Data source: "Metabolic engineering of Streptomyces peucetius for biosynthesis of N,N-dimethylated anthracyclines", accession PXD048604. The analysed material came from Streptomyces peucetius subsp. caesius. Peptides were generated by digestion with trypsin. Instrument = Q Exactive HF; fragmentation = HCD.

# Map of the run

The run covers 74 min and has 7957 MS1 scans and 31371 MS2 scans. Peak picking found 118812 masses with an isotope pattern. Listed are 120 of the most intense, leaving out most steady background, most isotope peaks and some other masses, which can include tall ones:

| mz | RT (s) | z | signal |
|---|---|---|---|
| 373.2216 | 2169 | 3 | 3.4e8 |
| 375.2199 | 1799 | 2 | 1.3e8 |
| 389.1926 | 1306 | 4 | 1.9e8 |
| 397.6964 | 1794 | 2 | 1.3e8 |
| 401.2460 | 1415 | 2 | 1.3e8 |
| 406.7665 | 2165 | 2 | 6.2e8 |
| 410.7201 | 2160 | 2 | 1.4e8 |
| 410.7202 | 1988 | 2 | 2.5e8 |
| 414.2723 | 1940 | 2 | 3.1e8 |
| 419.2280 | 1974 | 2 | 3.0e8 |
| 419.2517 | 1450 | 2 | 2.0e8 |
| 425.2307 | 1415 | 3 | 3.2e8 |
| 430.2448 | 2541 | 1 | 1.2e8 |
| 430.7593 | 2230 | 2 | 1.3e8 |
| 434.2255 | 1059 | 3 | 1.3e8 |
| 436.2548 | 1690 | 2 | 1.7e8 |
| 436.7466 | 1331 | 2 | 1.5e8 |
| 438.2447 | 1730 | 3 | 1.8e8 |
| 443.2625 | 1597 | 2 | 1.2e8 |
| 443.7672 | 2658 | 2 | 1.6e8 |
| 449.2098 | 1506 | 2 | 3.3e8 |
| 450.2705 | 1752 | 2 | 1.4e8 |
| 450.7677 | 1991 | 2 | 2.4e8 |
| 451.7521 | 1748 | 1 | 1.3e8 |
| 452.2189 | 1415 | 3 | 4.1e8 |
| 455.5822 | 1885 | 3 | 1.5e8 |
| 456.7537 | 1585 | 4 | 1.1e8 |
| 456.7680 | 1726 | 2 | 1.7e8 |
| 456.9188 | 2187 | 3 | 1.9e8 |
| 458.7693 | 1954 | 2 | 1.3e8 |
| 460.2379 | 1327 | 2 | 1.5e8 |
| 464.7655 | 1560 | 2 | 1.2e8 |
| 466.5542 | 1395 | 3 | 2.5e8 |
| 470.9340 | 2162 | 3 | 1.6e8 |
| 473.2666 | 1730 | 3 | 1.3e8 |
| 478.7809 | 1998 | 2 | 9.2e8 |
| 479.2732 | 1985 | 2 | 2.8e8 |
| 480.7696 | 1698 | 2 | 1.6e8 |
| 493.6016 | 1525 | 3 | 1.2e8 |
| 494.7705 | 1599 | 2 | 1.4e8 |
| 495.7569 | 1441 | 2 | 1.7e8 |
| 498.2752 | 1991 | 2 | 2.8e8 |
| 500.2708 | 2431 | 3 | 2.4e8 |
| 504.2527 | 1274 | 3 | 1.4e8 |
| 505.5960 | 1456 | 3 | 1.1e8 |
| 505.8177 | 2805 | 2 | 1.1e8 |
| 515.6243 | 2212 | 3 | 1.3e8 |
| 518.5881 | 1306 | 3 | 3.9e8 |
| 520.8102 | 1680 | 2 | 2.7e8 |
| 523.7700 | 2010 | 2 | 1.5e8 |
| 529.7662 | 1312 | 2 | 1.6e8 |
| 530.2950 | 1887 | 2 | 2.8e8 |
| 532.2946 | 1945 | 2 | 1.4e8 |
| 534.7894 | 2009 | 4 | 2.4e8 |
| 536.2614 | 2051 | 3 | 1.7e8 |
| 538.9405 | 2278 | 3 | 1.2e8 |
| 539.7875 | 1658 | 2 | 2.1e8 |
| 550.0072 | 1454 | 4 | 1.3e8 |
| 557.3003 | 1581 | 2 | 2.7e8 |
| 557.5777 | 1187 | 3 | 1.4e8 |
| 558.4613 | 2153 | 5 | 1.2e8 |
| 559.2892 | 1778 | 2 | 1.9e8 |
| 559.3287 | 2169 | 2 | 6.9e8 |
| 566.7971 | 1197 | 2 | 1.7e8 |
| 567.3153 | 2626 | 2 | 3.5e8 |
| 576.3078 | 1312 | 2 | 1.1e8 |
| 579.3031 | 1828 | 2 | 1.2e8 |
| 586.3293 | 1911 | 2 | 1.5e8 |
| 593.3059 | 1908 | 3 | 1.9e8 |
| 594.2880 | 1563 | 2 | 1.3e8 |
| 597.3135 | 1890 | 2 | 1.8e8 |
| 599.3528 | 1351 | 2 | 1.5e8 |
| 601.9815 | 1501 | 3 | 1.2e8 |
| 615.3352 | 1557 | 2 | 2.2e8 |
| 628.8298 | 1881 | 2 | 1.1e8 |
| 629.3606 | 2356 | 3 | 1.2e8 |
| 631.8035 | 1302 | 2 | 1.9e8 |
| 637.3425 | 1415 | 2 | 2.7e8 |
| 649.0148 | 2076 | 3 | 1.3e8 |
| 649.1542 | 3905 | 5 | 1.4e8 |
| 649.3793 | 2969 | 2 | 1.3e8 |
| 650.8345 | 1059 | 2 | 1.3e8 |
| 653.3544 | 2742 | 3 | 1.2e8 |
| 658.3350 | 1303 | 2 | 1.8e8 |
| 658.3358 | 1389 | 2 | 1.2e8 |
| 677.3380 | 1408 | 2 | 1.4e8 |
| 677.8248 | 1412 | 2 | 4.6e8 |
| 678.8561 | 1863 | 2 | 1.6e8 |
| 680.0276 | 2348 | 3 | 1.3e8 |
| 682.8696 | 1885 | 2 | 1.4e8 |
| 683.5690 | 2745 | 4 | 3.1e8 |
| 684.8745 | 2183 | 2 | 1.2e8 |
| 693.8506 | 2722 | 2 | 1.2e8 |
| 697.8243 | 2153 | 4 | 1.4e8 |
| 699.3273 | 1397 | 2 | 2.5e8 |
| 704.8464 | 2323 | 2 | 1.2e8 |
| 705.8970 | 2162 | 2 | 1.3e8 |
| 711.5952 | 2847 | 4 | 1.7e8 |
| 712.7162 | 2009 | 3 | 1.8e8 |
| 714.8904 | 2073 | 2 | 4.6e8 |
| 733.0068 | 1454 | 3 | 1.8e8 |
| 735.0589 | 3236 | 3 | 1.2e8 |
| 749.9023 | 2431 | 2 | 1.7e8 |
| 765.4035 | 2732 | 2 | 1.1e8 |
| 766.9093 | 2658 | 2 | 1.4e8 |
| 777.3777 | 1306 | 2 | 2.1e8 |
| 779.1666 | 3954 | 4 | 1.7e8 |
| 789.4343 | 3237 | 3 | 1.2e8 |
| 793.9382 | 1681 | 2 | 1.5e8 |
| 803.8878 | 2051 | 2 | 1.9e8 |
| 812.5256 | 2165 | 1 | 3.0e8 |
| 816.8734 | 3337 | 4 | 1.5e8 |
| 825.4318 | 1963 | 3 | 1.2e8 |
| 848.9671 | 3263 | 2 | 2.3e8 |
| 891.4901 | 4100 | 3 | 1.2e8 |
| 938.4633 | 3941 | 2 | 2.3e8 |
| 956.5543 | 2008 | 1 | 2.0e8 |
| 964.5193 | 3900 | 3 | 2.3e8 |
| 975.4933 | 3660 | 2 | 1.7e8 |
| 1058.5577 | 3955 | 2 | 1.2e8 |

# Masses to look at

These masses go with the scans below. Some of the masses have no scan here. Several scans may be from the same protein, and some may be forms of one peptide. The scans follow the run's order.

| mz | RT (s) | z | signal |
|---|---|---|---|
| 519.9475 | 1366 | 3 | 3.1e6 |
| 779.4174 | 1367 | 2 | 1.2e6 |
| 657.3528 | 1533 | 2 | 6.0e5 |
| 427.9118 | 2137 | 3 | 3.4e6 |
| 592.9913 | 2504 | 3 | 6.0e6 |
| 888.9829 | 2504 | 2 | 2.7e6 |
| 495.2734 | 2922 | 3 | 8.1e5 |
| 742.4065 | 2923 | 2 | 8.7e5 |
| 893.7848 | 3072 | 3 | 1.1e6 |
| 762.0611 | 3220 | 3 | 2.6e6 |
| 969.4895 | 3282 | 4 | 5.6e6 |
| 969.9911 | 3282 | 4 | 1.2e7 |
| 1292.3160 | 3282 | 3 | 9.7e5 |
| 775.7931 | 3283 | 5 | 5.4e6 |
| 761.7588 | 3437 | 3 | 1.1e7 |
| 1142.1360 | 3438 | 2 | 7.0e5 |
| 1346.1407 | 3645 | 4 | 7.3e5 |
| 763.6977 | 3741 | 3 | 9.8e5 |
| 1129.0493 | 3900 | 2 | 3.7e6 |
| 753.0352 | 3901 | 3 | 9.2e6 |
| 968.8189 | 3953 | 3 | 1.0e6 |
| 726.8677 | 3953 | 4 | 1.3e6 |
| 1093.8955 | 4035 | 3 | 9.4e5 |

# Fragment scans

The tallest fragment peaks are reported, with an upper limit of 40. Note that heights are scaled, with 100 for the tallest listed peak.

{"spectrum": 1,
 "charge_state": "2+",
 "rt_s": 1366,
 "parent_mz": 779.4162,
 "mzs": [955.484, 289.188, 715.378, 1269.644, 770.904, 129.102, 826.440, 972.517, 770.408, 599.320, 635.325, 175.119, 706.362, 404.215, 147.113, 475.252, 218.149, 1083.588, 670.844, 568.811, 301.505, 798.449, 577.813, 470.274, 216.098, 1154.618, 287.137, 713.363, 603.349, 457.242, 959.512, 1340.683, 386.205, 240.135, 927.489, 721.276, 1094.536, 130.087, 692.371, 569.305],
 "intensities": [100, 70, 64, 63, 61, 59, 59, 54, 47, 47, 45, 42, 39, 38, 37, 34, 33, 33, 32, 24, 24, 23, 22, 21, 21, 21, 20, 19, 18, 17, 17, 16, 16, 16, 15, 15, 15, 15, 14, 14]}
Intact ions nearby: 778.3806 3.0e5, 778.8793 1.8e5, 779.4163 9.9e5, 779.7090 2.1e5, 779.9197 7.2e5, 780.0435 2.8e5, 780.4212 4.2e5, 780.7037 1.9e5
Assignment: REAIEGGIEKADAAK
Probability: 0.99
Other candidates: none close
Source protein: ATP synthase subunit b (atpF, A0ABY6IEN9)
Peak assignments: b9 (955.484), y3 (289.188), b12 (1269.644), parent-NH3++ (770.904), y1-H2O (129.102), b8 (826.440), parent-H2O++ (770.408), b5 (599.320), b12++ (635.325), b14++ (706.362), y4 (404.215), y1 (147.113), y5 (475.252), y2 (218.149), b10 (1083.588), b13++ (670.844), b11-H2O++ (568.811), a8 (798.449), b11++ (577.813), b4 (470.274), b11 (1154.618), b7 (713.363), y6 (603.349), y5-H2O (457.242), y10 (959.512), b13 (1340.683), y4-H2O (386.205), a9 (927.489), y1-NH3 (130.087), b11-NH3++ (569.305)

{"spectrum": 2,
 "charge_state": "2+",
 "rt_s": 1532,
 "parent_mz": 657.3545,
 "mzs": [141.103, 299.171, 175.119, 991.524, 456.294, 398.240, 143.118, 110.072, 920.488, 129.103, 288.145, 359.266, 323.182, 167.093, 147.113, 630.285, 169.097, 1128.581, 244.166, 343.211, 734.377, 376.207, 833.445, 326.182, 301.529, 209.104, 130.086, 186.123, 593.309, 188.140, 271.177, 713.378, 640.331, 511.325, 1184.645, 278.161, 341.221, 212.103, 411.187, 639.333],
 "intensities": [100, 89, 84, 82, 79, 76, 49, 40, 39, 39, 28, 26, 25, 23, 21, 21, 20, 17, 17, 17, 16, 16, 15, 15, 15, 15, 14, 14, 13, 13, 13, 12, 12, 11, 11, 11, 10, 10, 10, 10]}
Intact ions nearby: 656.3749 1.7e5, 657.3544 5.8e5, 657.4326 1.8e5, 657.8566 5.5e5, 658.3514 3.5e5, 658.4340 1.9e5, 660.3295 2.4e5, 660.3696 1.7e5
Assignment: [+57.0215]-KHASVYDLPAR
Probability: 0.60
Other candidates: K[+57.0215]HASVYDLPAR 0.20; KH[+57.0215]ASVYDLPAR 0.10
Peak assignments, assuming the first: int PA-CO (141.103), y1 (175.119), y9 (991.524), y4 (456.294), Imm-H (110.072), y8 (920.488), b2 (323.182), int PA (169.097), y10 (1128.581), y3 (343.211), y6 (734.377), b3-H2O (376.207), y7 (833.445), y3-NH3 (326.182), int HA (209.104), b1 (186.123)

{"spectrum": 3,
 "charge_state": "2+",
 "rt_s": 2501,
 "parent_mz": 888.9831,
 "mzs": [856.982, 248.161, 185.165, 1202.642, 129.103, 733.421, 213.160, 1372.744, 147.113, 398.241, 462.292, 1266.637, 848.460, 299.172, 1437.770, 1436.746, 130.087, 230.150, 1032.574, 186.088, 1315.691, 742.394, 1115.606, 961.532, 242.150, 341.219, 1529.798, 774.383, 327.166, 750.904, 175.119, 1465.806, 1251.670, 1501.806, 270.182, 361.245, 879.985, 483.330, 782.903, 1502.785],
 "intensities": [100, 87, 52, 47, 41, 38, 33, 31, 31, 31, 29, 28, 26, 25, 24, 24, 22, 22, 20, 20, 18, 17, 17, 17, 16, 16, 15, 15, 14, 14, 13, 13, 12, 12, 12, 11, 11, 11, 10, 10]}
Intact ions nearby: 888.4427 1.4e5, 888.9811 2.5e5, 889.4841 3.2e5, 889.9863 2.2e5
Assignment: VLQGLSM[+15.9949]AIDRDTITK
Probability: 0.99
Other candidates: none close
Peak assignments: parent-CH4SO++ (856.982), y2 (248.161), a2 (185.165), y11-CH4SO (1202.642), y1-H2O (129.103), y6 (733.421), b2 (213.160), y13-CH4SO (1372.744), y1 (147.113), b4 (398.241), y4 (462.292), y11 (1266.637), int LQG (299.172), y13 (1436.746), y1-NH3 (130.087), y2-H2O (230.150), y9 (1032.574), int QG (186.088), y10-CH4SO (1115.606), y8 (961.532), int LQ (242.150), b3 (341.219), b14 (1529.798), y14-CH4SO++ (750.904), b14-CH4SO (1465.806), b12-CH4SO (1251.670), a14 (1501.806), y3 (361.245), y14++ (782.903)

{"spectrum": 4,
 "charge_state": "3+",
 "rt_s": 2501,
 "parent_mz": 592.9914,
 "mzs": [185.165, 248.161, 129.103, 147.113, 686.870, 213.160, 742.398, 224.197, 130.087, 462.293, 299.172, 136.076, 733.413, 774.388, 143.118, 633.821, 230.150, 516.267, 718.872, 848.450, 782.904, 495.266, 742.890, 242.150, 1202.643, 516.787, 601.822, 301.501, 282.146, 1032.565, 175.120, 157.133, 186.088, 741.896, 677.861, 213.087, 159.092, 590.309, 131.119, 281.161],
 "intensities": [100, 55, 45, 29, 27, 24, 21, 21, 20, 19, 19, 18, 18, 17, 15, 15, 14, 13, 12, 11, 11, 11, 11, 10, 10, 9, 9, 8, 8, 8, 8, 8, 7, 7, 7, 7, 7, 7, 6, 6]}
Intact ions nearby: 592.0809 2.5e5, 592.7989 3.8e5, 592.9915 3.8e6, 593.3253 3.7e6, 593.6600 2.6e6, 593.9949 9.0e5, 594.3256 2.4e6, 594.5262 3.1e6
Same neutral mass as scan 3, at another charge and at about the same time. Shared peaks include scan 3's b2, y1, y2, y4, y6, y9 and y14++.
Assignment: VLQGLSM[+15.9949]AIDRDTITK
Probability: 0.99
Other candidates: none close
Peak assignments: a2 (185.165), y2 (248.161), y1-H2O (129.103), y1 (147.113), b2 (213.160), y1-NH3 (130.087), y4 (462.293), int LQG (299.172), y6 (733.413), y14-NH3++ (774.388), y11++ (633.821), y2-H2O (230.150), y13++ (718.872), y7 (848.450), y14++ (782.904), int LQ (242.150), y11-CH4SO (1202.643), y9++ (516.787), y11-CH4SO++ (601.822), y9 (1032.565), int QG (186.088), y10++ (590.309)

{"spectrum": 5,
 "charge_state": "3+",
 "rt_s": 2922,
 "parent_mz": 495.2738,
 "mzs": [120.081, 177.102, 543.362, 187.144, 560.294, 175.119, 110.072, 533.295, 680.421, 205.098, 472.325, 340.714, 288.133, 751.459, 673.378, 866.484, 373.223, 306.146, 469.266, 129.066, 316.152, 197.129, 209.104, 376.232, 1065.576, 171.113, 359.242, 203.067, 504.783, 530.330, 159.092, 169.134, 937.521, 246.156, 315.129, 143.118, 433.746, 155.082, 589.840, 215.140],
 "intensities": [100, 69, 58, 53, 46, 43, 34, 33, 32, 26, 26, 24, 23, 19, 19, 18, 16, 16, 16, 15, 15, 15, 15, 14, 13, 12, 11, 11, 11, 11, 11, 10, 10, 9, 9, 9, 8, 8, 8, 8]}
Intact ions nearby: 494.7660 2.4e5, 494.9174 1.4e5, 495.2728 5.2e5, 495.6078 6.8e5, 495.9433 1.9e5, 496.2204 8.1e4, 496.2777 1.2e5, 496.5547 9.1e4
Assignment: GFTLGAADAHALLAR
Probability: 0.99
Other candidates: none close
Peak assignments: Imm-F (120.081), a2 (177.102), y5 (543.362), int TL-CO (187.144), y1 (175.119), Imm-H (110.072), y11++ (533.295), y6 (680.421), b2 (205.098), y4 (472.325), y6++ (340.714), b3-H2O (288.133), y7 (751.459), y8 (866.484), b3 (306.146), y9++ (469.266), int GA (129.066), int TL-H2O (197.129), int AH (209.104), y7++ (376.232), y11 (1065.576), int LG (171.113), y3 (359.242), y10++ (504.783), y9 (937.521), y2 (246.156), int GAAD (315.129), int LG-CO (143.118), y8++ (433.746), y12++ (589.840), int TL (215.140)

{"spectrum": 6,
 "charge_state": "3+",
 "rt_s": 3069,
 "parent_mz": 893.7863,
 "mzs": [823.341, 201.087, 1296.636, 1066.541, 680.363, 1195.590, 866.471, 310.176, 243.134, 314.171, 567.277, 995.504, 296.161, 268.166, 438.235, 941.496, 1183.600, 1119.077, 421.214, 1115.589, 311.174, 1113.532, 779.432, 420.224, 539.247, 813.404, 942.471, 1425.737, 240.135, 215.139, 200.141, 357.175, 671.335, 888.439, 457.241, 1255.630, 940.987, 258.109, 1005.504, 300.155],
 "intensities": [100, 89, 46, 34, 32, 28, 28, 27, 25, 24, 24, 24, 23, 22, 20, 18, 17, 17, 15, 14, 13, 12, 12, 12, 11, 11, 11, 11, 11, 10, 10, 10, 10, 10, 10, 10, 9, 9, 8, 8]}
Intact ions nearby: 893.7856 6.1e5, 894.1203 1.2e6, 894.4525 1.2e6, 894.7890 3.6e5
Assignment: EAIEGGIEKADAAKTEAESVLEQYK
Probability: 0.99
Other candidates: none close
Source protein: ATP synthase subunit b (atpF, A0ABY6IEN9)
Peak assignments: b2 (201.087), y11 (1296.636), y9 (1066.541), y5 (680.363), y10 (1195.590), y7 (866.471), y2 (310.176), int IE (243.134), b3 (314.171), y4 (567.277), y8 (995.504), b3-H2O (296.161), y3 (438.235), y17++ 13C (941.496), y22++ (1183.600), y21++ (1119.077), y3-NH3 (421.214), b11 (1113.532), y6 (779.432), y3-H2O (420.224), b6-H2O (539.247), int IE-CO (215.139), int KA (200.141), int IEGG (357.175), b13 (1255.630), y17++ (940.987), int EQ (258.109), y18++ (1005.504), int IEG (300.155)

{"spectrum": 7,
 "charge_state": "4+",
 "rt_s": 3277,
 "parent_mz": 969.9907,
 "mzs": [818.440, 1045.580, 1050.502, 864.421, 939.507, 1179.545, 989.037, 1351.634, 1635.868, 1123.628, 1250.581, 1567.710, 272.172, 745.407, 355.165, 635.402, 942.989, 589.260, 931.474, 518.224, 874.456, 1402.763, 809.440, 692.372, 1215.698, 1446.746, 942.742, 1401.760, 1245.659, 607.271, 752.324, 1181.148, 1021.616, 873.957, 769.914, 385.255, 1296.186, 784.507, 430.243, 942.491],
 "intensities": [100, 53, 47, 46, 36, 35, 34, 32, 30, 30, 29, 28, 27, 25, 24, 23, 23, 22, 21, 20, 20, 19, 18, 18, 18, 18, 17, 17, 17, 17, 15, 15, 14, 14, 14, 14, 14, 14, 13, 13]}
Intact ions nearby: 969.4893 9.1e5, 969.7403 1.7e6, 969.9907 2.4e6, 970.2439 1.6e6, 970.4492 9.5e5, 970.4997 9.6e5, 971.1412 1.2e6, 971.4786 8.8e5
Assignment: AATEYAYLTGDQTEDGVLVLEPHGEGHTATIHLLPR picked at isotope +2
Probability: 0.90
Other candidates: none close
Peak assignments: y15++ (818.440), y19++ (1045.580), y17++ (939.507), y18++ (989.037), y15 (1635.868), y21++ (1123.628), y2 (272.172), b4-H2O (355.165), y5 (635.402), b6-H2O (589.260), b5-H2O (518.224), y16-NH3++ (874.456), y13 13C (1402.763), y15-H2O++ (809.440), y13-H2O++ (692.372), y11 (1215.698), y13 (1401.760), y23++ (1245.659), b6 (607.271), b7-H2O (752.324), y22++ (1181.148), y9 (1021.616), y16-H2O++ (873.957), y14++ (769.914), y3 (385.255), y24++ (1296.186)

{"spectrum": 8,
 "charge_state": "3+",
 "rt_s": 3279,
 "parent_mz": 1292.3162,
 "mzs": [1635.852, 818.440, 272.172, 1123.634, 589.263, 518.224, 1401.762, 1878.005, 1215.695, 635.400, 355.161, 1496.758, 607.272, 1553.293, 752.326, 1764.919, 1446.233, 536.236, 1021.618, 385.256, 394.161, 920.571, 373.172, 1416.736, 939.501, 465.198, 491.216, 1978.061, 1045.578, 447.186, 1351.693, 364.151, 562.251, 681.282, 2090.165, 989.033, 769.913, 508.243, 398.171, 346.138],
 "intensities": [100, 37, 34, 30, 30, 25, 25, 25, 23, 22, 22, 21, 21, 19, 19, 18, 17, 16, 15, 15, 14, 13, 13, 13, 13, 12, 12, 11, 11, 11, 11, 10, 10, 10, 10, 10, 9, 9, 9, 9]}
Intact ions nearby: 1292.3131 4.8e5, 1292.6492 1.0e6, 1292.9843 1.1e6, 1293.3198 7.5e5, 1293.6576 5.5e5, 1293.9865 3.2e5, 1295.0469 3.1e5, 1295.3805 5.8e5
Assignment: AATEYAYLTGDQTEDGVLVLEPHGEGHTATIHLLPR
Probability: 0.99
Other candidates: none close
Peak assignments: y15 (1635.852), y15++ (818.440), y2 (272.172), y21++ (1123.634), b6-H2O (589.263), b5-H2O (518.224), y13 (1401.762), y17 (1878.005), y11 (1215.695), y5 (635.400), b4-H2O (355.161), y28++ (1496.758), b6 (607.272), y29++ (1553.293), b7-H2O (752.326), y16 (1764.919), y27++ (1446.233), b5 (536.236), y9 (1021.618), y3 (385.256), int TEY (394.161), y8 (920.571), b4 (373.172), y17++ (939.501), int ATEY (465.198), y19++ (1045.578), y25-NH3++ (1351.693), int EYA (364.151), y19 (2090.165), y18++ (989.033), y14++ (769.913), a5 (508.243), int YAY (398.171), int EYA-H2O (346.138)

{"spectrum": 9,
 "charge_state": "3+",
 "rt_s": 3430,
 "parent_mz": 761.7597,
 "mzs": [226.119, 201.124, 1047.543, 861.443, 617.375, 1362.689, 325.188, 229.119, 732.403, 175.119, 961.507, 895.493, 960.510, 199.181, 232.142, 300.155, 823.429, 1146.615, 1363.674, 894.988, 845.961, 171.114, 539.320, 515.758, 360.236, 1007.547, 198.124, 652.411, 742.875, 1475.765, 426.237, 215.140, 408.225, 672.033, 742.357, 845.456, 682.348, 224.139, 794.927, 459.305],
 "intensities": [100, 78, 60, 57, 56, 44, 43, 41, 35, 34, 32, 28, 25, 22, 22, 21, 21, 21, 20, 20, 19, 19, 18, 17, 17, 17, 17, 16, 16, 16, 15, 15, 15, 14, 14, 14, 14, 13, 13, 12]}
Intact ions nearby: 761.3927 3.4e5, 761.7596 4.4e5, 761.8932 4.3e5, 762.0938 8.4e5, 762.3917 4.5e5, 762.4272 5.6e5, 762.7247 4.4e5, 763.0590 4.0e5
Assignment: LGVPQVTLLSEVSVEDGTVKGR
Probability: 0.99
Other candidates: none close
Peak assignments: int PQ (226.119), int VT (201.124), y10 (1047.543), y8 (861.443), y6 (617.375), y13 (1362.689), int VPQ (325.188), int EV (229.119), y7 (732.403), y1 (175.119), y17++ 13C (895.493), y9 (960.510), y2 (232.142), y11 (1146.615), y17++ (894.988), y16++ 13C (845.961), b2 (171.114), int PQVTL (539.320), y10-NH3++ (515.758), y3 (360.236), y19++ (1007.547), int PQ-CO (198.124), y14 (1475.765), int PQVT (426.237), int TL (215.140), y19+++ (672.033), y16++ (845.456), y15++ (794.927), y4 (459.305)

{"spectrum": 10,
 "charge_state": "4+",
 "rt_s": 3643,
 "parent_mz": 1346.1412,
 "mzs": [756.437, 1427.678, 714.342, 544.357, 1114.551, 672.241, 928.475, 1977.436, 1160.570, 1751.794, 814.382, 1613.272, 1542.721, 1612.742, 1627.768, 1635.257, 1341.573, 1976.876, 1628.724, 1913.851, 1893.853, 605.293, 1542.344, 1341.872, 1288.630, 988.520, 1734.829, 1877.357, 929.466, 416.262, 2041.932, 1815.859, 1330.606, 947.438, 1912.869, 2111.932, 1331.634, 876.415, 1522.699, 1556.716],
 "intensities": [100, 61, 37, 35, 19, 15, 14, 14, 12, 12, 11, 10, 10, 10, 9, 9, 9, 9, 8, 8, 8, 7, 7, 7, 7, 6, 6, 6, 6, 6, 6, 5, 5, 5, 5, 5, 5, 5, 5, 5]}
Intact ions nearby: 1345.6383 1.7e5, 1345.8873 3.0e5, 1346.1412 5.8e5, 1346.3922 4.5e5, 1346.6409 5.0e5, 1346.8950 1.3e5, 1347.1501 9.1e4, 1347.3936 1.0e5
Assignment: no confident match

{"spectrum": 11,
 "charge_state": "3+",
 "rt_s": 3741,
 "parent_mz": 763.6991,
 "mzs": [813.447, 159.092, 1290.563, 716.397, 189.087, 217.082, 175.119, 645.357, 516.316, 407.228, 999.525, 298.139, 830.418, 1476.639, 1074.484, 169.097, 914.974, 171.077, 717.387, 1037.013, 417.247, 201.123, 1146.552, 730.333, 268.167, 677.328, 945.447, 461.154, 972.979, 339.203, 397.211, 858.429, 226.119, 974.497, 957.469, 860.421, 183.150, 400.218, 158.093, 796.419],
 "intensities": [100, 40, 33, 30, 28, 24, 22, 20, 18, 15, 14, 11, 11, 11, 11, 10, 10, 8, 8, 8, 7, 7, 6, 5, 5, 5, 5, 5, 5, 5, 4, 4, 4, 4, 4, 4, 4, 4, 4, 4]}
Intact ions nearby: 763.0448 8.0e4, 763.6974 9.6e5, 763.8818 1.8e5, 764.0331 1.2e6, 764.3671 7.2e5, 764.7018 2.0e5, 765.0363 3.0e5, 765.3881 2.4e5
Assignment: SEEDIRINW[+31.9898]DWPAEVLER
Probability: 0.75
Other candidates: none close
Peak assignments: y7 (813.447), Imm-W (159.092), b10 (1290.563), y6 (716.397), a2 (189.087), b2 (217.082), y1 (175.119), y5 (645.357), y4 (516.316), y7++ (407.228), y8 (999.525), int PAE (298.139), b11 (1476.639), int PA (169.097), y14++ (914.974), y16++ (1037.013), y3 (417.247), b6 (730.333), b4 (461.154), int PAEV (397.211), y13++ (858.429), b8 (957.469), y3-NH3 (400.218), y1-NH3 (158.093), y7-NH3 (796.419)

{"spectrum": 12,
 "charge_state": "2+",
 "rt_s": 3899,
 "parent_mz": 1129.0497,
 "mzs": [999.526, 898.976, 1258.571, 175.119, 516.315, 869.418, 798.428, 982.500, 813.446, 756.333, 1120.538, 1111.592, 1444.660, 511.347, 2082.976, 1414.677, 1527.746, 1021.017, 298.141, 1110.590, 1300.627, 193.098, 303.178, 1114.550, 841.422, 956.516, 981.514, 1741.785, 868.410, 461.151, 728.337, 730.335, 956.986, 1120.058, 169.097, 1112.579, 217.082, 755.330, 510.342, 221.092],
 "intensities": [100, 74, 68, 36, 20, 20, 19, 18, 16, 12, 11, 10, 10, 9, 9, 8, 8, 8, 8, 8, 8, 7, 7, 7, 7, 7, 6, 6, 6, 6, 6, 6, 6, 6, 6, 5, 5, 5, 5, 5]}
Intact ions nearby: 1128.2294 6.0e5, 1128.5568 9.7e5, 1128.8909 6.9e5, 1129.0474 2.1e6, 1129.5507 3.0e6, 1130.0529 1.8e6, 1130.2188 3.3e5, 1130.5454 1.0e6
Assignment: SEEDIRINWDWPAEVLER
Probability: 0.99
Other candidates: none close
Peak assignments: y8 (999.526), y14++ (898.976), b10 (1258.571), y1 (175.119), y4 (516.315), y8-NH3 (982.500), y7 (813.446), parent-NH3++ (1120.538), b11 (1444.660), b17 (2082.976), y11 (1414.677), y16++ (1021.017), int PAE (298.141), y10 (1300.627), y9 (1114.550), y8-H2O (981.514), b14 (1741.785), b4 (461.151), b6 (730.335), int PA (169.097), b2 (217.082)

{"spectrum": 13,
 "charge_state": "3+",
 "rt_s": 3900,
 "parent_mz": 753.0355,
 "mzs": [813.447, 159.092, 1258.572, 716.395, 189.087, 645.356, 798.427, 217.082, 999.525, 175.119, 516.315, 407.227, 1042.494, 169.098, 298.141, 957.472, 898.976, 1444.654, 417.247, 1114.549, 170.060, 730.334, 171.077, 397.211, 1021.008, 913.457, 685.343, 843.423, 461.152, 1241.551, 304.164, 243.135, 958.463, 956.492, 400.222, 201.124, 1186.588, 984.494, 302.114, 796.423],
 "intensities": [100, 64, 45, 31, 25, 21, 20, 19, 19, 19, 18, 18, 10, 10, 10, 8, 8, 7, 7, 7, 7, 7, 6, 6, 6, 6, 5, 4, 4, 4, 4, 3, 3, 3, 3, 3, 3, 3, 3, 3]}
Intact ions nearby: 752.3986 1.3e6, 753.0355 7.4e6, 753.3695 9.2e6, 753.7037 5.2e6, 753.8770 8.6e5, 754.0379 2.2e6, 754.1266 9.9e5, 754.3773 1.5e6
Same neutral mass as scan 12, at another charge and at about the same time. Recurring here: scan 12's b11, y1, y4, y7, y8, y9, y14++ and y16++.
Assignment: SEEDIRINWDWPAEVLER
Probability: 0.99
Other candidates: none close
Peak assignments: y7 (813.447), Imm-W (159.092), b10 (1258.572), y6 (716.395), a2 (189.087), y5 (645.356), b2 (217.082), y8 (999.525), y1 (175.119), y4 (516.315), y7++ (407.227), int PA (169.098), int PAE (298.141), b8 (957.472), y14++ (898.976), b11 (1444.654), y3 (417.247), y9 (1114.549), b6 (730.334), int PAEV (397.211), y16++ (1021.008), b7 (843.423), b4 (461.152), b10-NH3 (1241.551), y2 (304.164), int LE (243.135), y15++ (956.492), y3-NH3 (400.222), int WD (302.114), y7-NH3 (796.423)

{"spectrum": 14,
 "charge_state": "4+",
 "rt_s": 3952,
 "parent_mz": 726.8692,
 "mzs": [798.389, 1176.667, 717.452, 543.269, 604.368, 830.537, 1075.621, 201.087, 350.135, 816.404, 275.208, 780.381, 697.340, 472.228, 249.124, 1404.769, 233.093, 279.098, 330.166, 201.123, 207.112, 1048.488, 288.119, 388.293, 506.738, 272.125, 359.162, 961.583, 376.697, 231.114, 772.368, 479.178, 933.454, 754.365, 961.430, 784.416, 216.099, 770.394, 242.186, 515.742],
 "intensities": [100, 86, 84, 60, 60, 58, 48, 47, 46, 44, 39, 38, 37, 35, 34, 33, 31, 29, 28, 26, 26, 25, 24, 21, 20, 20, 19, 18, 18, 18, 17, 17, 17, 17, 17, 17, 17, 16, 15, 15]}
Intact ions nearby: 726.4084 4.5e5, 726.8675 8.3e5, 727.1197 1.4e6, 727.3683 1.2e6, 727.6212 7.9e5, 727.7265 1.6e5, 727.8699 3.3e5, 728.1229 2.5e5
Assignment: EFGRAPGTYSAEAYDITNMIISEIKK
Probability: 0.90
Other candidates: none close
Peak assignments: b8-H2O (798.389), y10 (1176.667), y6 (717.452), b5-H2O (543.269), y5 (604.368), y7 (830.537), y9 (1075.621), int AE (201.087), int AYD (350.135), b8 (816.404), y2 (275.208), b7-H2O (697.340), b4-H2O (472.228), a2 (249.124), y12 (1404.769), int YD (279.098), int DIT (330.166), int IS (201.123), b10-H2O (1048.488), int SAE (288.119), y3 (388.293), int AEA (272.125), y8 (961.583), int EAYD (479.178), y13++ (784.416), int TN (216.099), int IK (242.186)

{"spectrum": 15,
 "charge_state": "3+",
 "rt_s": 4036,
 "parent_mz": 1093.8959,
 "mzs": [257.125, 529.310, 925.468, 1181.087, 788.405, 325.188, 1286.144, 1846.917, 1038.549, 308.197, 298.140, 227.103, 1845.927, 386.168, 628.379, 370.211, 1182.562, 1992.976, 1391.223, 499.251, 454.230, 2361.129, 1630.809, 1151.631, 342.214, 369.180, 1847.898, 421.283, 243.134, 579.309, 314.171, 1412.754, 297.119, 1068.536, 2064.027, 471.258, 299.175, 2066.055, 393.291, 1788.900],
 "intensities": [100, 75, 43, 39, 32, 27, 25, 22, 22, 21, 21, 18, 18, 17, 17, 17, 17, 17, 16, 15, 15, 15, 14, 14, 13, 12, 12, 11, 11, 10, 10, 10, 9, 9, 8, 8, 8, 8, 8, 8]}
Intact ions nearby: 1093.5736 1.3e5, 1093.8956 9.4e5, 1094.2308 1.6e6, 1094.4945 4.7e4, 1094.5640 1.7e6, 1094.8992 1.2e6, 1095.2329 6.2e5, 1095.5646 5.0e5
Assignment: ANALEPLPLPEAAFGSASMNFLLHC[+57.0215]VPGSIR
Probability: 0.99
Other candidates: none close
Peak assignments: b3 (257.125), y5 (529.310), y8 (925.468), y22++ (1181.087), y7 (788.405), y24++ (1286.144), y17 13C (1846.917), y9 (1038.549), int PLP (308.197), int PEA (298.140), int EP (227.103), y17 (1845.927), y6 (628.379), b4 (370.211), y18 (1992.976), y26++ (1391.223), b5 (499.251), y8-H2O++ (454.230), y22 (2361.129), y14 (1630.809), y10 (1151.631), a4 (342.214), int PLPL (421.283), int LE (243.134), int ALE (314.171), y12 (1412.754), y19 (2064.027), a5 (471.258), y16 (1788.900)

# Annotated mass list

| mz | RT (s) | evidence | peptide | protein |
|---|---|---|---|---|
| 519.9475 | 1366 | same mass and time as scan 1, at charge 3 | REAIEGGIEKADAAK | atpF |
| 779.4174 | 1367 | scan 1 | REAIEGGIEKADAAK | atpF |
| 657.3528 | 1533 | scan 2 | [+57.0215]-KHASVYDLPAR (site uncertain) | - |
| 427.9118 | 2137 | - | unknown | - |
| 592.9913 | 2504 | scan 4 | VLQGLSM[+15.9949]AIDRDTITK | - |
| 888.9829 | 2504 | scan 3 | VLQGLSM[+15.9949]AIDRDTITK | - |
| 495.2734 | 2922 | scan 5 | GFTLGAADAHALLAR | - |
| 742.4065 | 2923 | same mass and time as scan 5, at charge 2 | GFTLGAADAHALLAR | - |
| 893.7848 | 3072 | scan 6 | EAIEGGIEKADAAKTEAESVLEQYK | atpF |
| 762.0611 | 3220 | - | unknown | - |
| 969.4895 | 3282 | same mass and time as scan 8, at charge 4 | AATEYAYLTGDQTEDGVLVLEPHGEGHTATIHLLPR | - |
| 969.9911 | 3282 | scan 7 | AATEYAYLTGDQTEDGVLVLEPHGEGHTATIHLLPR picked at isotope +2 | - |
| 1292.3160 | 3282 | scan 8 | AATEYAYLTGDQTEDGVLVLEPHGEGHTATIHLLPR | - |
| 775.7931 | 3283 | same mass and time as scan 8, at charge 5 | AATEYAYLTGDQTEDGVLVLEPHGEGHTATIHLLPR | - |
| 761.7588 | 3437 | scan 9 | LGVPQVTLLSEVSVEDGTVKGR | - |
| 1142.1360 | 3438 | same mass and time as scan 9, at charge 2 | LGVPQVTLLSEVSVEDGTVKGR | - |
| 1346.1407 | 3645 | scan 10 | unknown | - |
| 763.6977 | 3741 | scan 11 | SEEDIRINW[+31.9898]DWPAEVLER (uncertain) | - |
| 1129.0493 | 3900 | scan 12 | SEEDIRINWDWPAEVLER | - |
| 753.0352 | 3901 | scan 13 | SEEDIRINWDWPAEVLER | - |
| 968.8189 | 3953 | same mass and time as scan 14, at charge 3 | EFGRAPGTYSAEAYDITNMIISEIKK | - |
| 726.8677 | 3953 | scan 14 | EFGRAPGTYSAEAYDITNMIISEIKK | - |
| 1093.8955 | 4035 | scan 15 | ANALEPLPLPEAAFGSASMNFLLHC[+57.0215]VPGSIR | - |

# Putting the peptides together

- Scans 1 and 6: 2 peptides of ATP synthase subunit b (atpF, A0ABY6IEN9). These scans cover residues 53-78 of its 184 residues.